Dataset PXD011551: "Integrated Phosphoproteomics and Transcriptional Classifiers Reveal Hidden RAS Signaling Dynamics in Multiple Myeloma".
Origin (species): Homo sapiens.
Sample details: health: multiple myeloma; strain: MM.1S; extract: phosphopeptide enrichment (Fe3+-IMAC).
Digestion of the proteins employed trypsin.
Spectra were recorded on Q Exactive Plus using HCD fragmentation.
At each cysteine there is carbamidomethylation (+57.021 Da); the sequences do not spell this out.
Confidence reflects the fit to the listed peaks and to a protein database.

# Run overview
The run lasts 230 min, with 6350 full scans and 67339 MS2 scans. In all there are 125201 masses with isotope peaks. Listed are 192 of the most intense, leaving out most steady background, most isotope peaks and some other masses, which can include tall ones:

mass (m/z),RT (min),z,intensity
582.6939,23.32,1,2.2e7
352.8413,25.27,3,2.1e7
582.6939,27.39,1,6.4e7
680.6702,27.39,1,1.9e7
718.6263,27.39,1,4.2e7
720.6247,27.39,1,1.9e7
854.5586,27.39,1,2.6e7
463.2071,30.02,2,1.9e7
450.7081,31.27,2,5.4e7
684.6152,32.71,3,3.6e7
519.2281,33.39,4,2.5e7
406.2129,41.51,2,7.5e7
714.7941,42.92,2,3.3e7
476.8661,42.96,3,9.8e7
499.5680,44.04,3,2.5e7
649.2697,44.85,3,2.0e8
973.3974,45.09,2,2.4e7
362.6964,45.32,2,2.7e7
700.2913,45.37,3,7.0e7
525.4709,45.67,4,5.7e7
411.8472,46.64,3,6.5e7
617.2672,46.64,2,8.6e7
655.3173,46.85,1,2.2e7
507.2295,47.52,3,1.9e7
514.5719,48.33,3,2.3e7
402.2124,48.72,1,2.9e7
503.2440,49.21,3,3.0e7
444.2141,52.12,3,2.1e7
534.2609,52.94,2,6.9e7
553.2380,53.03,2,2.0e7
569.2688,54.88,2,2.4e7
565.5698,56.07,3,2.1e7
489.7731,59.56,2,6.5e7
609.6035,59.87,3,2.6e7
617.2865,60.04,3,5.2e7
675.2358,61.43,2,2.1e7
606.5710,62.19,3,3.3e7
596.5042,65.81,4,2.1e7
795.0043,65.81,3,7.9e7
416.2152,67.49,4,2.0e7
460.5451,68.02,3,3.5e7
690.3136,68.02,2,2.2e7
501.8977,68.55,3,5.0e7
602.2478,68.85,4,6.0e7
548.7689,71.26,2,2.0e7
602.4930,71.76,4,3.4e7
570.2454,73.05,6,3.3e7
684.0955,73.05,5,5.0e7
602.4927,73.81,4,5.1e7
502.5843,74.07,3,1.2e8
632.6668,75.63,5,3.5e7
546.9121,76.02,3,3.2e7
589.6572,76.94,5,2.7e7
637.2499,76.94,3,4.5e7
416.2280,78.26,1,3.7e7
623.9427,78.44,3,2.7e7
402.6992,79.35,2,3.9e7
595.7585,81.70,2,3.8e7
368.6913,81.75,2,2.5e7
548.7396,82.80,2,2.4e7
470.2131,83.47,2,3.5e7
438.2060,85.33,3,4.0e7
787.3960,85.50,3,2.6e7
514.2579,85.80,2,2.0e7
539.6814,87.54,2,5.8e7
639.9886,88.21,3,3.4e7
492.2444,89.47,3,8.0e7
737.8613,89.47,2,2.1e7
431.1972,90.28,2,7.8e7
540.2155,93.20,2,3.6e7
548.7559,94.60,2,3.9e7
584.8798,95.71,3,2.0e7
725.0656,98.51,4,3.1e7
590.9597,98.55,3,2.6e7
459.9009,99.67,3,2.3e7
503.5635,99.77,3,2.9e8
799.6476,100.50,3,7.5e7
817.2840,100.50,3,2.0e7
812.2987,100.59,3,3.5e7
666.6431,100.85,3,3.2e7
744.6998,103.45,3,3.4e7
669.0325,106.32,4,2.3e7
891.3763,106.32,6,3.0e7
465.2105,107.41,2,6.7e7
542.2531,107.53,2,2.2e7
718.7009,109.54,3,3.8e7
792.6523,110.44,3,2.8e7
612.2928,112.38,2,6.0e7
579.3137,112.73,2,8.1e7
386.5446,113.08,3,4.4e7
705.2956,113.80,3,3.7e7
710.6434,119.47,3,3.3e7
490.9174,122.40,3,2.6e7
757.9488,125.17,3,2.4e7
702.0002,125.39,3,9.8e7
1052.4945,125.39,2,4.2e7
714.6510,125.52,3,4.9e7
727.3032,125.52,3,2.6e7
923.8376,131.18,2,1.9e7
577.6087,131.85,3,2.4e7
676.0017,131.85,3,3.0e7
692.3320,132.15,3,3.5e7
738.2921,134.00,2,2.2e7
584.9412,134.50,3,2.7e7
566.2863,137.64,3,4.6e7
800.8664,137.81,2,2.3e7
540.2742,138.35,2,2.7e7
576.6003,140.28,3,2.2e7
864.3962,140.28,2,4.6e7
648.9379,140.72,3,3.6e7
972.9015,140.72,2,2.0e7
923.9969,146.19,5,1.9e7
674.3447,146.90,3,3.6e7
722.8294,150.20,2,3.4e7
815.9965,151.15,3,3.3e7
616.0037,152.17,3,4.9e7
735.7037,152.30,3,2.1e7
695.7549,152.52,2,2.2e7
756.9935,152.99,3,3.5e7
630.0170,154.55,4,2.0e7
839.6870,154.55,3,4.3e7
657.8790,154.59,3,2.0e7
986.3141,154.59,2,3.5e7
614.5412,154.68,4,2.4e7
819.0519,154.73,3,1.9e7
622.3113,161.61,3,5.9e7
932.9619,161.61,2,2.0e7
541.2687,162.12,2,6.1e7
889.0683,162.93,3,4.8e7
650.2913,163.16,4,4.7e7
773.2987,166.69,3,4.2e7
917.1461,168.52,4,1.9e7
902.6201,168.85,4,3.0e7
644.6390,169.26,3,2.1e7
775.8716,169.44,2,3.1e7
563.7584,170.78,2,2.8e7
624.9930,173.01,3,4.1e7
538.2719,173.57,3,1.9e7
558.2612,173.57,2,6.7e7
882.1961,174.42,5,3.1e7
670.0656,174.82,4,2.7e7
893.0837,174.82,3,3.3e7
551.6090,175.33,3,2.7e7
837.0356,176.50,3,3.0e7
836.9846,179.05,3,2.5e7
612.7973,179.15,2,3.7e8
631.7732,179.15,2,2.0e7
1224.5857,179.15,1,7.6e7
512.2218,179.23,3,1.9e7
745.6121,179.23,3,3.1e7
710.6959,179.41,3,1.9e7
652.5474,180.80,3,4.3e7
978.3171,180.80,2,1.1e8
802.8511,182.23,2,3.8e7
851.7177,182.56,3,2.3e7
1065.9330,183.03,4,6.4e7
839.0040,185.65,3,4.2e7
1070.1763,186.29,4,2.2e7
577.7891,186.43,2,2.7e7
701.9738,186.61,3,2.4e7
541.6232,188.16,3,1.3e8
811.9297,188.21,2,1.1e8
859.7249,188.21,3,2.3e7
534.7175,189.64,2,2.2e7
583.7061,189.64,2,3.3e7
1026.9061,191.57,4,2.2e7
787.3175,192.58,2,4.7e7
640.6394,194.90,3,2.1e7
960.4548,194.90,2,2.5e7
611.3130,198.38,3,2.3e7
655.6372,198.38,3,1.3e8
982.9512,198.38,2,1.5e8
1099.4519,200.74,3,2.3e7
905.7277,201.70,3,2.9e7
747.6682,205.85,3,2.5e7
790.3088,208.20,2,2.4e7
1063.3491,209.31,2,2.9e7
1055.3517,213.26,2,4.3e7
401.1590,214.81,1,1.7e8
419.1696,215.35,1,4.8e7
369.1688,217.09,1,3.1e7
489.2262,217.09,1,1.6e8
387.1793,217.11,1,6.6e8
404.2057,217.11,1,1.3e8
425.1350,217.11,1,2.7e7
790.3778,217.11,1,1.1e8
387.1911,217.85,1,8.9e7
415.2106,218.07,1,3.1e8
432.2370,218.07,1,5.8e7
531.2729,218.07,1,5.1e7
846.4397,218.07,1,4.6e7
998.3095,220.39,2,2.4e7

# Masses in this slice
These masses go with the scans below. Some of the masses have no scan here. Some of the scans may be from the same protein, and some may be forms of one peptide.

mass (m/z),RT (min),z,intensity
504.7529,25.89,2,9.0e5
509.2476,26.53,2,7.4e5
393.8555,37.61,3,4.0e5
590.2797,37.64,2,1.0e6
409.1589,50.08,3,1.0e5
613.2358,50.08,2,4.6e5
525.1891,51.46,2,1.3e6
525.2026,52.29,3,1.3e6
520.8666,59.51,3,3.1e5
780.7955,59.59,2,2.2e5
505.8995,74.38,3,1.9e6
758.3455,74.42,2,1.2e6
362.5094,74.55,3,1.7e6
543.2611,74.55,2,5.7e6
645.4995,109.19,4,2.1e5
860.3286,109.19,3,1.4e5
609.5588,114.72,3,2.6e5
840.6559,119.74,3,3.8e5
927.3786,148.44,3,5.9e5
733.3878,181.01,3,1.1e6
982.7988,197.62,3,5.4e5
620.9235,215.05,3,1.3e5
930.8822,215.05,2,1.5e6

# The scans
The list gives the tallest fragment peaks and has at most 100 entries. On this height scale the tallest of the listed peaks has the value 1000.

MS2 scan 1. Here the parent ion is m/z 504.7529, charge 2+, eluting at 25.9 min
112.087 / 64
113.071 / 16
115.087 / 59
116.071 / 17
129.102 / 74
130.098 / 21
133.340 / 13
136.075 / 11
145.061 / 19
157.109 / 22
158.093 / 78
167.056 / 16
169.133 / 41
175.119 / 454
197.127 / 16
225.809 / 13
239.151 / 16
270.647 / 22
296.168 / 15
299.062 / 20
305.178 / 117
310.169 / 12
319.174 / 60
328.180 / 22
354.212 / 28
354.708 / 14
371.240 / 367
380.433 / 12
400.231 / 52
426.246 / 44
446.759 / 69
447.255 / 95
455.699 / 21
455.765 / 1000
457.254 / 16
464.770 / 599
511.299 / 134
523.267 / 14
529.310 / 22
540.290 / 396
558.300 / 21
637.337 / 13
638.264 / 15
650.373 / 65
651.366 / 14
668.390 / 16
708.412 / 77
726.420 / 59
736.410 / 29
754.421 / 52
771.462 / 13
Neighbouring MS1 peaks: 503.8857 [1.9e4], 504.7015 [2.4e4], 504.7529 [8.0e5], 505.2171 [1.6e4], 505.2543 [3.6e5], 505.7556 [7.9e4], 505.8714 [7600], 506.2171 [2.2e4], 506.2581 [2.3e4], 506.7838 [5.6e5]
Best candidate: SGVRGT[Phospho]PVR
Estimated confidence: 99%
Matched peaks:
ion	m/z
precursor-H3PO4^2	455.765
y1	175.119
b6-H3PO4	540.290
y3	371.240
y5-H3PO4	511.299
y1-NH3	158.093
imm. R-NH3	112.087
b7-H3PO4^2	319.174
b4	400.231
PV-CO internal	169.133
b8-H3PO4	736.410
y3-NH3	354.212
y1-H2O	157.109
b6-H3PO4^2	270.647
b2	145.061
b5	457.254
PV internal	197.127
b6	638.264
b7-H3PO4	637.337

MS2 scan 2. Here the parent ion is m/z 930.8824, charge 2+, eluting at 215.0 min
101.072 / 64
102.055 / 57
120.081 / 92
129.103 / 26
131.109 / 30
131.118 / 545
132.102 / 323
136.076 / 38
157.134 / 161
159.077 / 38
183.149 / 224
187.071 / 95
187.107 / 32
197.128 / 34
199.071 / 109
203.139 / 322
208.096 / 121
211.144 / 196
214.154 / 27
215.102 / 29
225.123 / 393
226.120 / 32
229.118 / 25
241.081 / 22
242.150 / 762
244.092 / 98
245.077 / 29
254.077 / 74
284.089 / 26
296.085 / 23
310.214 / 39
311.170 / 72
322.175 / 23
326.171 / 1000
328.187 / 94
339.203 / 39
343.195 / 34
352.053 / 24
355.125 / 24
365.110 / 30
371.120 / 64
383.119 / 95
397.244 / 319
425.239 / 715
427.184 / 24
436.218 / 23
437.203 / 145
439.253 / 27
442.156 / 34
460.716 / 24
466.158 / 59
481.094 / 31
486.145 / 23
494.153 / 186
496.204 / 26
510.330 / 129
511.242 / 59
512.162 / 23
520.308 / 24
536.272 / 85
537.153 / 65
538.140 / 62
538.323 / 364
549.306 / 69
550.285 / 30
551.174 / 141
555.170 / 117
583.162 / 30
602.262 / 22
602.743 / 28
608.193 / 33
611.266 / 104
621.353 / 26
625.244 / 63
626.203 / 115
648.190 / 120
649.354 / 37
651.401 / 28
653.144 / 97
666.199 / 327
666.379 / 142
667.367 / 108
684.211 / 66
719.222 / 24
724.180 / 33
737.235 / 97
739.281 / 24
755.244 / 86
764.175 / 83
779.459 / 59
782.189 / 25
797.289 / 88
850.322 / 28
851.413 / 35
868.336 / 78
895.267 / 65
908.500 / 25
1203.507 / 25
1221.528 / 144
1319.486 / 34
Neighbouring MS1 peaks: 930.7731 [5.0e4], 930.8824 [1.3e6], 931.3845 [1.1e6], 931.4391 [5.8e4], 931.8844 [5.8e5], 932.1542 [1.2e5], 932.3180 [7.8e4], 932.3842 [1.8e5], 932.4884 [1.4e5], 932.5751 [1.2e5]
Best candidate: LQPLDVIES[Phospho]DS[Phospho]EGDAI
Estimated confidence: 90%
Matched peaks:
ion	m/z
PLD internal	326.171
b2	242.150
PLDV internal	425.239
b2-NH3	225.123
PLDVI internal	538.323
y1	132.102
y2	203.139
b6	666.379
PLDVIE internal	667.367
GDA internal	244.092
LDV internal	328.187
b5-H2O	549.306
imm. Q	101.072
b7	779.459
imm. E	102.055
b3	339.203
b6-NH3	649.354
b5-NH3	550.285
a2	214.154
b8	908.500
b3-NH3	322.175

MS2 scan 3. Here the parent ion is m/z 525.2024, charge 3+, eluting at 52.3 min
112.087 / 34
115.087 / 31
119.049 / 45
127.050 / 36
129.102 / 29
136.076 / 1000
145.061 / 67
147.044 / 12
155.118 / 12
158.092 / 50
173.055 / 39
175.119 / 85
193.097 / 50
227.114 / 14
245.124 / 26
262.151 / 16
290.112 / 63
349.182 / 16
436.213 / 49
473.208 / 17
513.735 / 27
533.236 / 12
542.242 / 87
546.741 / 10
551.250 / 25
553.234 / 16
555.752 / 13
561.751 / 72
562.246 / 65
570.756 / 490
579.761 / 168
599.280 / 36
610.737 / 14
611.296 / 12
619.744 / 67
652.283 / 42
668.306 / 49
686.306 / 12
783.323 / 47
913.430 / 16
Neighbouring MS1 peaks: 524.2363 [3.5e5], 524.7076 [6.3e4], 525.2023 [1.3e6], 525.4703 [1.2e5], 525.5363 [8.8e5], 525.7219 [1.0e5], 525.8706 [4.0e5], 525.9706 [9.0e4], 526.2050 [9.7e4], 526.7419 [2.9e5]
Best candidate: DGYGGSRDS[Phospho]YSSSR
Estimated confidence: 60%
Close rivals: DGYGGS[Phospho]RDSYSSSR (prob. 35%)
The peaks do not settle the modification site.
Matched peaks, taking the likeliest candidate:
ion	m/z
imm. Y	136.076
y11-H3PO4^2	570.756
y10-H3PO4^2	542.242
y1	175.119
a2	145.061
y11^2	619.744
y1-NH3	158.092
y6-H3PO4	668.306
y4	436.213
y7-H3PO4	783.323
y12-H3PO4^2	652.283
b2	173.055
y5	599.280
imm. R-NH3	112.087
y9-H3PO4^2	513.735
y2-NH3	245.124
y2	262.151
y3	349.182
y11-H2O^2	610.737

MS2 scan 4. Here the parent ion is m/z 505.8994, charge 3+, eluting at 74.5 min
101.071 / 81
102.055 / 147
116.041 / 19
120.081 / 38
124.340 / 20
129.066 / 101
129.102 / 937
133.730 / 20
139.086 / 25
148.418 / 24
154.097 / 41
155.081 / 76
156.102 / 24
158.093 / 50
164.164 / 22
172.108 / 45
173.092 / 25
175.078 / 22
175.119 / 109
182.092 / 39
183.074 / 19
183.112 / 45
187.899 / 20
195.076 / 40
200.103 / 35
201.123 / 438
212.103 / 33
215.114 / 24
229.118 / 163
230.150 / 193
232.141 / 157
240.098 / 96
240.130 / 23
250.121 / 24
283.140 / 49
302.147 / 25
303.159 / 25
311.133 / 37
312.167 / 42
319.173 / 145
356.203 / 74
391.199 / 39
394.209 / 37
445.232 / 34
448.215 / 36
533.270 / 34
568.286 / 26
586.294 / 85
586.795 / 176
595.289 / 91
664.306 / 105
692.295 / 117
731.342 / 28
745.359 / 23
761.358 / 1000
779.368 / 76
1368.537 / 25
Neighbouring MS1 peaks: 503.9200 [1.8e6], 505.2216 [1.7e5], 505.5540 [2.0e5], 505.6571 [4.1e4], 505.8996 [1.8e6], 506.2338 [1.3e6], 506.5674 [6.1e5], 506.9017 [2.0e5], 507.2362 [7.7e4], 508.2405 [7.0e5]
Best candidate: VEQATKPS[Phospho]FESGR
Estimated confidence: 95%
Matched peaks:
ion	m/z
y7-H3PO4	761.358
a2	201.123
TK internal	230.150
b2	229.118
y2	232.141
imm. E	102.055
y3	319.173
y1	175.119
y6-H3PO4	664.306
y5	595.289
imm. Q	101.071
AT-H2O internal	155.081
y1-NH3	158.093
QA-CO internal	172.108
imm. F	120.081
y4	448.215
QA internal	200.103
y8-H3PO4^2	445.232
y3-NH3	302.147
AT internal	173.092
y2-NH3	215.114

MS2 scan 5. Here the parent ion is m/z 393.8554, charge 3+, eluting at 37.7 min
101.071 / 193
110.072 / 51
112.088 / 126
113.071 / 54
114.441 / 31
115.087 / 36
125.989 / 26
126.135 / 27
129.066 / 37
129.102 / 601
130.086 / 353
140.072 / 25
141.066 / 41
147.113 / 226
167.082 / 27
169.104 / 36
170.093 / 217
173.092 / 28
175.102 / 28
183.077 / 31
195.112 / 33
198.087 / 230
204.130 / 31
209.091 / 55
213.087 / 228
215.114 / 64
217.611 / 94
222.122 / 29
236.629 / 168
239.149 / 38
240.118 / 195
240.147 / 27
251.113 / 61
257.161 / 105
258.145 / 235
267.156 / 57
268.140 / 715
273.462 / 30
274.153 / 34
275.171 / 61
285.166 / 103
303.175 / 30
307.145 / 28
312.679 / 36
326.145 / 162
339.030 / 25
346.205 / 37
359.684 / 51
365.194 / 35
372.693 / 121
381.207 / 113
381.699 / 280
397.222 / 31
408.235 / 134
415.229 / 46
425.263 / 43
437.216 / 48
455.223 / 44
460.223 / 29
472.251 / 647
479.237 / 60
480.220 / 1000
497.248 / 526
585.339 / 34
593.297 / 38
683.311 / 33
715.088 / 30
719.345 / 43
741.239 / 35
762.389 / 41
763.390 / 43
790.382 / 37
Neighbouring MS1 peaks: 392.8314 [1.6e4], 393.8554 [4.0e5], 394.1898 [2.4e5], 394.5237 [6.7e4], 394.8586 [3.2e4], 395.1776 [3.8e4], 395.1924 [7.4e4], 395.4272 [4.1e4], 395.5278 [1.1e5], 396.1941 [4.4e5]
Best candidate: QRPDLGS[Phospho]AQK
Estimated confidence: 99%
Matched peaks:
ion	m/z
b4-NH3	480.220
b2-NH3	268.140
y5-H3PO4	472.251
y1-H2O	129.102
b4	497.248
y1-NH3	130.086
y2-NH3	258.145
PD internal	213.087
y1	147.113
b4-H2O^2	240.118
a1	101.071
y5-H3PO4^2	236.629
imm. R-NH3	112.088
y2-H2O	257.161
b2	285.166
y2	275.171
b4-H2O	479.237
b2-H2O	267.156
y4-H3PO4	415.229
b5-NH3	593.297
y3	346.205
b3-NH3	365.194
y6-H3PO4	585.339
y6	683.311

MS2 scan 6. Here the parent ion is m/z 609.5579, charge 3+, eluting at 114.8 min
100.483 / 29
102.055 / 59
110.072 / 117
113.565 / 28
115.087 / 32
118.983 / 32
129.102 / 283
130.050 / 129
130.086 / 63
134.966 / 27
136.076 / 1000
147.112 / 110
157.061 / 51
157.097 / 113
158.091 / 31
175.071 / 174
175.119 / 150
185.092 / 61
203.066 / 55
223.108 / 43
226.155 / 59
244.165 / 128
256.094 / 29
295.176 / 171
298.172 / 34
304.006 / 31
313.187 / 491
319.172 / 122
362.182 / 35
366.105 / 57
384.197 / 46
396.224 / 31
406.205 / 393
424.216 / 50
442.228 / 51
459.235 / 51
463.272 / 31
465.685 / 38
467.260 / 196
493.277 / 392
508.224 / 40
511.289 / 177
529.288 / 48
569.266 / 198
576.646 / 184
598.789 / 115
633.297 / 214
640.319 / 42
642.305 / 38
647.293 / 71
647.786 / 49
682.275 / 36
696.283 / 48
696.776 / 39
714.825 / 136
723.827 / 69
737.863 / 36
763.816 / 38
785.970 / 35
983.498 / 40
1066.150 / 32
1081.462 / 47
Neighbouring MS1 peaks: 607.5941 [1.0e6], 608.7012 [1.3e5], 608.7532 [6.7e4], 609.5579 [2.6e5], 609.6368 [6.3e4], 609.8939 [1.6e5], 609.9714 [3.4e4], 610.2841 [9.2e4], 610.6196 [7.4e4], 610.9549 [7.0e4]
Best candidate: DSYS[Phospho]S[Phospho]SRSDLYSSGR
Estimated confidence: 25%
Close rivals: DSYS[Phospho]SSRS[Phospho]DLYSSGR (prob. 25%); DSYS[Phospho]SS[Phospho]RSDLYSSGR (prob. 20%); DSY[Phospho]SSSRS[Phospho]DLYSSGR (prob. 10%)
The peaks do not settle the modification site.
Matched peaks, taking the likeliest candidate:
ion	m/z
imm. Y	136.076
y4	406.205
y5	569.266
a2	175.071
y1	175.119
y3	319.172
y11-H3PO4^2	598.789
b2	203.066
y13-H3PO4^2	763.816
y1-NH3	158.091

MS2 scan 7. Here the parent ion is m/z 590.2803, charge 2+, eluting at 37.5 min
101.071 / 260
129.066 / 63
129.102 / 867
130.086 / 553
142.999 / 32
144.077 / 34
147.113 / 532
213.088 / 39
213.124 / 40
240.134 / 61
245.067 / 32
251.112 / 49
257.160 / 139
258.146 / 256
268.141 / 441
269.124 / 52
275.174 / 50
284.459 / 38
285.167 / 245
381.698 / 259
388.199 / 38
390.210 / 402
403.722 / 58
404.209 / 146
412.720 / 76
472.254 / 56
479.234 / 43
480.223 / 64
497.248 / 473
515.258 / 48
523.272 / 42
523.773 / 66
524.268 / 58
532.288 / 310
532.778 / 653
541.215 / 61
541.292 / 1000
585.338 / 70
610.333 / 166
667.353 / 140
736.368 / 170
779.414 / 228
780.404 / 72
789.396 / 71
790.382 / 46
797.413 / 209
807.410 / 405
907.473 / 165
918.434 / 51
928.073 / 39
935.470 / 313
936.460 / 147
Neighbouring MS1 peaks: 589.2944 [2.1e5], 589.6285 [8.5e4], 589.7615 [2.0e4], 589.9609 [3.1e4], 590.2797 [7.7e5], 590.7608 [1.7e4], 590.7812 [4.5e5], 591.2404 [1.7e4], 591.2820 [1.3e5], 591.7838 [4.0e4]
The same neutral mass as scan 5, in a different charge state and at about the same time. Recurring here: that scan's b2, b4, y1 and y2.
Best candidate: QRPDLGS[Phospho]AQK
Estimated confidence: 99%
Matched peaks:
ion	m/z
precursor-H3PO4^2	541.292
y1-H2O	129.102
y1-NH3	130.086
y1	147.113
b4	497.248
b2-NH3	268.141
b8-H3PO4	807.410
b9-H3PO4	935.470
a1	101.071
y2-NH3	258.146
b2	285.167
y8-H3PO4	797.413
b5	610.333
b8-H3PO4^2	404.209
b6	667.353
y2-H2O	257.160
y6-H3PO4	585.338
b4-NH3	480.223
y5-H3PO4	472.254
y2	275.174
b4-H2O	479.234
PD internal	213.088

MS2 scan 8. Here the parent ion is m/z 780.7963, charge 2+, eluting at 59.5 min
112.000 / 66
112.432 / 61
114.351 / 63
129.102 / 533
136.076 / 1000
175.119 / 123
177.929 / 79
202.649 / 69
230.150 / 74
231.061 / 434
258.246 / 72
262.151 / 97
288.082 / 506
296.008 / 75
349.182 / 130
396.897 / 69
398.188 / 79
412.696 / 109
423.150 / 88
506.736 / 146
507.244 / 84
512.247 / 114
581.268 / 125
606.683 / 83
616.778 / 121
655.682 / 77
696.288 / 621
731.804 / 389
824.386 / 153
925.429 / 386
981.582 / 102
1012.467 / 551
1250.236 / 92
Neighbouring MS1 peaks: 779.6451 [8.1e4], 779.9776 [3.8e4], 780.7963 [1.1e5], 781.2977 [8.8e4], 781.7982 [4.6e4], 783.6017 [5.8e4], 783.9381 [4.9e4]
Best candidate: DDGYSTKDS[Phospho]YSSR
Estimated confidence: 98%
Matched peaks:
ion	m/z
imm. Y	136.076
y6-H3PO4	696.288
y9-H3PO4	1012.467
b3	288.082
b2	231.061
precursor-H3PO4^2	731.804
y8-H3PO4	925.429
y7-H3PO4	824.386
y9-H3PO4^2	506.736
y3	349.182
y5-H3PO4	581.268
y1	175.119
y11-H3PO4^2	616.778
y4	512.247
y7-H3PO4^2	412.696
y2	262.151
DGYS internal	423.150
TK internal	230.150

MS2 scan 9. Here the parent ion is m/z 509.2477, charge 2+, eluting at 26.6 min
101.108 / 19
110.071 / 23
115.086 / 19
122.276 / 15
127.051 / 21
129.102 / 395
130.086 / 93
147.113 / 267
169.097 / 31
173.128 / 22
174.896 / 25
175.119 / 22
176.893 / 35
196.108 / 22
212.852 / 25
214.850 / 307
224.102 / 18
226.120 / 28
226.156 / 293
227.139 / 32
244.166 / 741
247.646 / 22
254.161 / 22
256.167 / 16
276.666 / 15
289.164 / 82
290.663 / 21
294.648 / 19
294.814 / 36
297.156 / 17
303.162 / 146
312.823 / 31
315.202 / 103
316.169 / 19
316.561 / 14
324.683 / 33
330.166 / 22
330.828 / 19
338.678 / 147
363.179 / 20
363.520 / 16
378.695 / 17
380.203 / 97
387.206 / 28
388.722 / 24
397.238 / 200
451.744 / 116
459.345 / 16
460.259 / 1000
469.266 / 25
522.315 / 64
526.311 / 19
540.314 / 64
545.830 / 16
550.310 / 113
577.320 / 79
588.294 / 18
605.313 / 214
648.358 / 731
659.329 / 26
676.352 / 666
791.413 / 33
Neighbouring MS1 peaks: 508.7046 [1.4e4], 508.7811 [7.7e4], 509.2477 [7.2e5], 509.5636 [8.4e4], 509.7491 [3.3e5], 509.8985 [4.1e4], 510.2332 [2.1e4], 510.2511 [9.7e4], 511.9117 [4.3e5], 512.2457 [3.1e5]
Best candidate: no peptide assigned

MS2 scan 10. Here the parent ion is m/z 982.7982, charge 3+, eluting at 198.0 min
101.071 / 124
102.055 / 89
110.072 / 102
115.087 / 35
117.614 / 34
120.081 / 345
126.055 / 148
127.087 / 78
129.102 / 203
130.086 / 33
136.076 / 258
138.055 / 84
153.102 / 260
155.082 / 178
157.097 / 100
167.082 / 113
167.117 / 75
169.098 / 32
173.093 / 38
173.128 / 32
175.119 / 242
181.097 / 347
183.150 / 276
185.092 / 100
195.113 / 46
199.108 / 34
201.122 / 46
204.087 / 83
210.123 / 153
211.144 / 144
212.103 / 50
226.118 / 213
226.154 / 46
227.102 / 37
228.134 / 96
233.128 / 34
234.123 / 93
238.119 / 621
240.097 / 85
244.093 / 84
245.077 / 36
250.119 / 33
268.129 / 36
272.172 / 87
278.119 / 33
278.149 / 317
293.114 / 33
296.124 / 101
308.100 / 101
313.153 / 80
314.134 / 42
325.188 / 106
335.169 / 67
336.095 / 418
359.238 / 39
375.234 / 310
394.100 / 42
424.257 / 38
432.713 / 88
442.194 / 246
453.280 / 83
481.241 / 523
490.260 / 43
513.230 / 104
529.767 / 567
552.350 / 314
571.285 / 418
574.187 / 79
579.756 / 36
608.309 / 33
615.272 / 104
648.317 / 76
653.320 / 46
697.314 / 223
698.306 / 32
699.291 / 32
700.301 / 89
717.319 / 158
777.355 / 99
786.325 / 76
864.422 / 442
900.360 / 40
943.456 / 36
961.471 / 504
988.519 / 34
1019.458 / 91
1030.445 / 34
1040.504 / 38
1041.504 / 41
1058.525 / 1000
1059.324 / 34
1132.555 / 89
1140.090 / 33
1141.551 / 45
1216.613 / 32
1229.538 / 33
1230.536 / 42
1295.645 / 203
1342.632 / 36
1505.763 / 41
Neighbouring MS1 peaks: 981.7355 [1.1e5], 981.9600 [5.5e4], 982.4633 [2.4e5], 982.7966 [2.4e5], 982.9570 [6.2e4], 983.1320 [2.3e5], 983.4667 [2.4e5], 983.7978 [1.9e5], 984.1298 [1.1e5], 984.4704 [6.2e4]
Best candidate: SPNTGPYPSEQALPIPGT[Phospho]PPPNYDSLR isolated at M+1
Estimated confidence: 99%
Matched peaks:
ion	m/z
y9	1058.525
y9^2	529.767
y8^2	481.241
y8	961.471
y7	864.422
PGT[Phospho] internal	336.095
y10-H3PO4^2	571.285
y3	375.234
LP-CO internal	183.150
imm. Y	136.076
PSEQ internal	442.194
y1	175.119
y12^2	697.314
y12-H3PO4	1295.645
GP internal	155.082
b7	717.319
LP internal	211.144
imm. Q	101.071
b2-H2O	167.082
PSEQA internal	513.230
PSE-H2O internal	296.124
b2	185.092
a2	157.097
imm. E	102.055
b7-NH3	700.301
y7^2	432.713
PNT internal	313.153
GP-CO internal	127.087
y12-H3PO4^2	648.317
PP-CO internal	167.117
PN internal	212.103
SL internal	201.122
PP internal	195.113
y5	653.320
y10-H3PO4	1141.551
y4	490.260
PSE internal	314.134
b12 iso1	1230.536
y14-H3PO4	1505.763
y9-NH3	1041.504
y9-H2O	1040.504
y8-H2O	943.456
b13	1342.632
b10	1030.445
b12	1229.538
SL-CO internal	173.128

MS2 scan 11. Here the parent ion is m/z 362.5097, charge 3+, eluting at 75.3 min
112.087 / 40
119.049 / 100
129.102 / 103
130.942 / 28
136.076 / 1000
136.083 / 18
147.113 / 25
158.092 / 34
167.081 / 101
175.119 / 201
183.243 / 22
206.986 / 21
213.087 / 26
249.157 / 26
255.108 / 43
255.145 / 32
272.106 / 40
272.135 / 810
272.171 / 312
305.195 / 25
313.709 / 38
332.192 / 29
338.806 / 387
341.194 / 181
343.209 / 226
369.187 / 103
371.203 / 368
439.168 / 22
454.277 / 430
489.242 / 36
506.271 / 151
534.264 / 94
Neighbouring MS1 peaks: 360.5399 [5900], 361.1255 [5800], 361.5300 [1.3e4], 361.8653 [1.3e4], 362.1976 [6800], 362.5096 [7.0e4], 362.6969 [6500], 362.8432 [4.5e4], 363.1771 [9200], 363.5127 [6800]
Best candidate: RDVYLS[Phospho]PR
Estimated confidence: 99%
Matched peaks:
ion	m/z
imm. Y	136.076
b2	272.135
y4-H3PO4	454.277
b3	371.203
y2	272.171
a3	343.209
y1	175.119
y3-H3PO4	341.194
a4	506.271
b4	534.264
b2-NH3	255.108
imm. R-NH3	112.087
y1-NH3	158.092
y2-NH3	255.145
y3	439.168

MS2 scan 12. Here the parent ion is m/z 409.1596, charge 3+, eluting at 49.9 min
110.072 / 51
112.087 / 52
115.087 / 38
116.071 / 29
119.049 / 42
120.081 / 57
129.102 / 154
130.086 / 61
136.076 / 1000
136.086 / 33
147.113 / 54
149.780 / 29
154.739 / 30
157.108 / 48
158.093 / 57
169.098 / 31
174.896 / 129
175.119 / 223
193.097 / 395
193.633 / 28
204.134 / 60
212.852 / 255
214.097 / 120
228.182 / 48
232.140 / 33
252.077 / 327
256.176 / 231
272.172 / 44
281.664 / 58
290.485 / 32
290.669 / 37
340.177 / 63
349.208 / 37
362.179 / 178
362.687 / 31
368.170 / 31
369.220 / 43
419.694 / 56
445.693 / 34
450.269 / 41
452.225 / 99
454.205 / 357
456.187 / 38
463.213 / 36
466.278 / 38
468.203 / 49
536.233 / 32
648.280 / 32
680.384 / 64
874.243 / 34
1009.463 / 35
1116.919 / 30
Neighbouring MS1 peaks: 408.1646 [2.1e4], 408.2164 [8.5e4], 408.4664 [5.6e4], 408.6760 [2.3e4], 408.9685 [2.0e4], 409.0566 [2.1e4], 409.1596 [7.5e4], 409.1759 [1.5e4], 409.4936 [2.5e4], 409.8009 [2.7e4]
Best candidate: GYS[Phospho]DRDGYGR
Estimated confidence: 95%
Matched peaks:
ion	m/z
imm. Y	136.076
a2	193.097
y8-H3PO4^2	454.205
y1	175.119
y6^2	362.179
y4	452.225
y1-NH3	158.093
y7^2	419.694
imm. R-NH3	112.087
y1-H2O	157.108
y2	232.140

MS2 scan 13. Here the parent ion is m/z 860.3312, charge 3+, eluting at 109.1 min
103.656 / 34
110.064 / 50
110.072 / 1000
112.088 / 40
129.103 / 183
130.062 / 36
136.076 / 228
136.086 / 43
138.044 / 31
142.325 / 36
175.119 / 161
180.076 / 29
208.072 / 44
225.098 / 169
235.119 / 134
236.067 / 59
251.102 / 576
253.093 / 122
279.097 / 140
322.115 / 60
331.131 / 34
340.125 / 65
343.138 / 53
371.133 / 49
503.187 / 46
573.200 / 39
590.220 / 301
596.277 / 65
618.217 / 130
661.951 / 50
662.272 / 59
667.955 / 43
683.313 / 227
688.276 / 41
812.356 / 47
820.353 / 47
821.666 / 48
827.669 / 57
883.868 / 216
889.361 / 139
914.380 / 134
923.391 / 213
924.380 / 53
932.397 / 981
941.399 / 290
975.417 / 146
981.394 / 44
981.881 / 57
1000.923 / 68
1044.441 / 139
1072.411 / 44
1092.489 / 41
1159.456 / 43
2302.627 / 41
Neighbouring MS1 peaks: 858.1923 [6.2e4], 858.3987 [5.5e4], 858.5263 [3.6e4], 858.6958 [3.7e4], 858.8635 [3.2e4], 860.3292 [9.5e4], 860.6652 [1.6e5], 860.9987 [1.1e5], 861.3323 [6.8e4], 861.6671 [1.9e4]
Best candidate: DYSDHPSGGSYRDS[Phospho]YESYGNSR
Estimated confidence: 95%
Matched peaks:
ion	m/z
imm. H	110.072
y17-H3PO4^2	932.397
a2	251.102
a5	590.220
imm. Y	136.076
y6	683.313
y16-H3PO4^2	883.868
DH-CO internal	225.098
y1	175.119
y8	975.417
b2	279.097
y9-H3PO4	1044.441
y15^2	889.361
HP internal	235.119
b5	618.217
DH internal	253.093
y18-H3PO4^2	1000.923
y5	596.277
SDH internal	340.125
SDH-H2O internal	322.115
precursor-H3PO4^3	827.669
y7	812.356
YSDH internal	503.187
y17^2	981.394
y10-H3PO4	1159.456
imm. R-NH3	112.088

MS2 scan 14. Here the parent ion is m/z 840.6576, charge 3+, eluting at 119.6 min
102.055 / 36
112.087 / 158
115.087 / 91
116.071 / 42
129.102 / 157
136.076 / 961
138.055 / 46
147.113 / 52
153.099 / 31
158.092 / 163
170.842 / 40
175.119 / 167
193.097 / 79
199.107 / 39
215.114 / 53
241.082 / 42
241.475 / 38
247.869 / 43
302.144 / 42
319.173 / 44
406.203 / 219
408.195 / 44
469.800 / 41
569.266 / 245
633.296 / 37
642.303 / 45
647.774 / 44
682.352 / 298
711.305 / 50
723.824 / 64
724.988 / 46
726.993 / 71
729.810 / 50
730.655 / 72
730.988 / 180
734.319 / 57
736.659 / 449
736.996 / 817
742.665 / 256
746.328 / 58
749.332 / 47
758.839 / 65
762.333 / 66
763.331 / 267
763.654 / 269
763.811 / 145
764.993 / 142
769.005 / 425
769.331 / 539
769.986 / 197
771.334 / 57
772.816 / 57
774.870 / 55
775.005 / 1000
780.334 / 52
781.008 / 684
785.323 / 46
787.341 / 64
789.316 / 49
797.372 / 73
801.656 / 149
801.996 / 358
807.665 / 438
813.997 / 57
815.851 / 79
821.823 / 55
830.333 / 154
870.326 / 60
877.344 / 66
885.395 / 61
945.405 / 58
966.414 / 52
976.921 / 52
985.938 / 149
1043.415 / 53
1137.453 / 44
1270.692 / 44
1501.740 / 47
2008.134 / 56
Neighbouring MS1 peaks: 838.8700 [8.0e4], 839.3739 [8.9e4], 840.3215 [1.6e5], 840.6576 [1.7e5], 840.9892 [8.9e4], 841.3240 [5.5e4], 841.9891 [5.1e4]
Best candidate: DGYGGSRDS[Phospho]YSSSRS[Phospho]DLYSSGR isolated at M+1
Estimated confidence: 30%
Close rivals: DGYGGSRDS[Phospho]YSS[Phospho]SRSDLYSSGR isolated at M+1 (prob. 15%); DGYGGS[Phospho]RDSYSSSRS[Phospho]DLYSSGR isolated at M+1 (prob. 15%); DGYGGSRDS[Phospho]YSSS[Phospho]RSDLYSSGR isolated at M+1 (prob. 10%)
The peaks do not settle the modification site.
Matched peaks, taking the likeliest candidate:
ion	m/z
imm. Y	136.076
precursor-H3PO4^3	807.665
y6	682.352
y5	569.266
y4	406.203
y1	175.119
y1-NH3	158.092
imm. R-NH3	112.087
y13-H2O^2	763.811
y7	797.372
b9-H3PO4	877.344
y13-H3PO4^2	723.824
b16-H3PO4^2	870.326
y13^2	772.816
y2-NH3	215.114
y12-H3PO4^2	642.303
y3	319.173
y11^2	647.774
y3-NH3	302.144

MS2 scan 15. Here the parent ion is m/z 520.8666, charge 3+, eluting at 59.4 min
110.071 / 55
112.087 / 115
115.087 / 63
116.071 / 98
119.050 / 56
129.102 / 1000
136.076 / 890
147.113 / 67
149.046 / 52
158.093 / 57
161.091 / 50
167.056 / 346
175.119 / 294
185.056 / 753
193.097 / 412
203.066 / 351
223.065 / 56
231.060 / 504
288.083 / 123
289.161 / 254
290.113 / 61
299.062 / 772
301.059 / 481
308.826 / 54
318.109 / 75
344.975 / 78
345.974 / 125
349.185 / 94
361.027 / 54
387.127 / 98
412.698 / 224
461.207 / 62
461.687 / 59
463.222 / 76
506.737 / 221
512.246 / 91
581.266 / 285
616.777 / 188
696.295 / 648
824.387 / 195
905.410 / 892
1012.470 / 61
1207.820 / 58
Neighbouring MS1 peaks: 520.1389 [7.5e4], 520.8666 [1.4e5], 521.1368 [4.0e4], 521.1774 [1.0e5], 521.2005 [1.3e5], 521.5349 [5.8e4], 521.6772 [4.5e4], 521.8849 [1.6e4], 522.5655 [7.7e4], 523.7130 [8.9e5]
The same neutral mass as scan 8, at another charge and at about the same time. Shared peaks include scan 8's b2, b3, y1, y3 and y4.
Best candidate: DDGYSTKDS[Phospho]YSSR
Estimated confidence: 98%
Matched peaks:
ion	m/z
imm. Y	136.076
y6-H3PO4	696.295
b2	231.060
a2	203.066
y1	175.119
y5-H3PO4	581.266
y7-H3PO4^2	412.698
y9-H3PO4^2	506.737
y7-H3PO4	824.387
y11-H3PO4^2	616.777
b3	288.083
imm. R-NH3	112.087
y3	349.185
y4	512.246
y8-H3PO4^2	463.222
y9-H3PO4	1012.470
y7^2	461.687
y1-NH3	158.093

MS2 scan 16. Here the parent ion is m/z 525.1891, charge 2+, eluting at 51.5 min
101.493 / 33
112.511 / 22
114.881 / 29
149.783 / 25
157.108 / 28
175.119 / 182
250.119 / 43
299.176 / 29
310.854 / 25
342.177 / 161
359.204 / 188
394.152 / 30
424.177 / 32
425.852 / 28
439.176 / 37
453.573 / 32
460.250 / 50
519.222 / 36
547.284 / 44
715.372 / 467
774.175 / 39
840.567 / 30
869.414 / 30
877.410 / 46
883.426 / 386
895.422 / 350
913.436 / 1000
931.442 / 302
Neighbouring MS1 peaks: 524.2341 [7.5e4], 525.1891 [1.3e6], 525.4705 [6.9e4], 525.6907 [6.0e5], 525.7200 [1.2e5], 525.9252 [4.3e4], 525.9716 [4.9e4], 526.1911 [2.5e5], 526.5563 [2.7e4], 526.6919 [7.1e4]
Best candidate: S[Phospho]S[Phospho]PASTPSR
Estimated confidence: 99%
Matched peaks:
ion	m/z
y7	715.372
y3	359.204
y1	175.119
y3-NH3	342.177
y4	460.250
y5	547.284
y1-H2O	157.108

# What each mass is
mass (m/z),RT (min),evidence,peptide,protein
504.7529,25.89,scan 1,SGVRGT[Phospho]PVR,MCM4
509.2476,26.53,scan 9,not assigned,-
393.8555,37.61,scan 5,QRPDLGS[Phospho]AQK,MCM4
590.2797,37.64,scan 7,QRPDLGS[Phospho]AQK,MCM4
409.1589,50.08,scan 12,GYS[Phospho]DRDGYGR,RBMX
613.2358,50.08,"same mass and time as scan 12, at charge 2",GYS[Phospho]DRDGYGR,RBMX
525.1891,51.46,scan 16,S[Phospho]S[Phospho]PASTPSR,MCM4
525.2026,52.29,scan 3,DGYGGSRDS[Phospho]YSSSR (site uncertain),RBMX (or a close relative)
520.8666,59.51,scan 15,DDGYSTKDS[Phospho]YSSR,RBMX (or a close relative)
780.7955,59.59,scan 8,DDGYSTKDS[Phospho]YSSR,RBMX (or a close relative)
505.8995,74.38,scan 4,VEQATKPS[Phospho]FESGR,RBMX
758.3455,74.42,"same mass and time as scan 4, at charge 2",VEQATKPS[Phospho]FESGR,RBMX
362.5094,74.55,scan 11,RDVYLS[Phospho]PR,RBMX (or a close relative)
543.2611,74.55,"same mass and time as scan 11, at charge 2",RDVYLS[Phospho]PR,RBMX (or a close relative)
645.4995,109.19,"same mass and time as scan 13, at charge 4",DYSDHPSGGSYRDS[Phospho]YESYGNSR,RBMX (or a close relative)
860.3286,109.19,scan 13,DYSDHPSGGSYRDS[Phospho]YESYGNSR,RBMX (or a close relative)
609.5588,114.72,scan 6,DSYS[Phospho]S[Phospho]SRSDLYSSGR (only a guess),"RBMX, if the peptide is right"
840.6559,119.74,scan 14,DGYGGSRDS[Phospho]YSSSRS[Phospho]DLYSSGR isolated at M+1 (only a guess),"RBMX, if the peptide is right"
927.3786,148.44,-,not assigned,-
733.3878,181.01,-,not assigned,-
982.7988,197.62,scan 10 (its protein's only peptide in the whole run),SPNTGPYPSEQALPIPGT[Phospho]PPPNYDSLR isolated at M+1,SCNN1B (rests on one peptide)
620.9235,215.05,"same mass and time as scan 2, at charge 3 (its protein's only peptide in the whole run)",LQPLDVIES[Phospho]DS[Phospho]EGDAI,SCNN1B (rests on one peptide)
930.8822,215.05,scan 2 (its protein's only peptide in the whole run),LQPLDVIES[Phospho]DS[Phospho]EGDAI,SCNN1B (rests on one peptide)

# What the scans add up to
- Scans 1, 5, 7 and 16: 3 peptides of DNA replication licensing factor MCM4 (MCM4, P33991). These scans cover residues 2-10 and 105-123 of its 863 residues.
- Scans 2 and 10: 2 peptides of Epithelial sodium channel subunit beta (SCNN1B, P51168). These scans cover residues 598-640 of its 640 residues.
- Scans 3, 4, 8, 11, 12, 13 and 15: 6 peptides of RNA-binding motif protein, X chromosome (RBMX, P38159). These scans cover residues 81-93, 203-223, 259-268, 271-292 and 318-331 of its 391 residues. 4 of the peptides could also come from a close relative. Scans 6 and 14 may belong here too.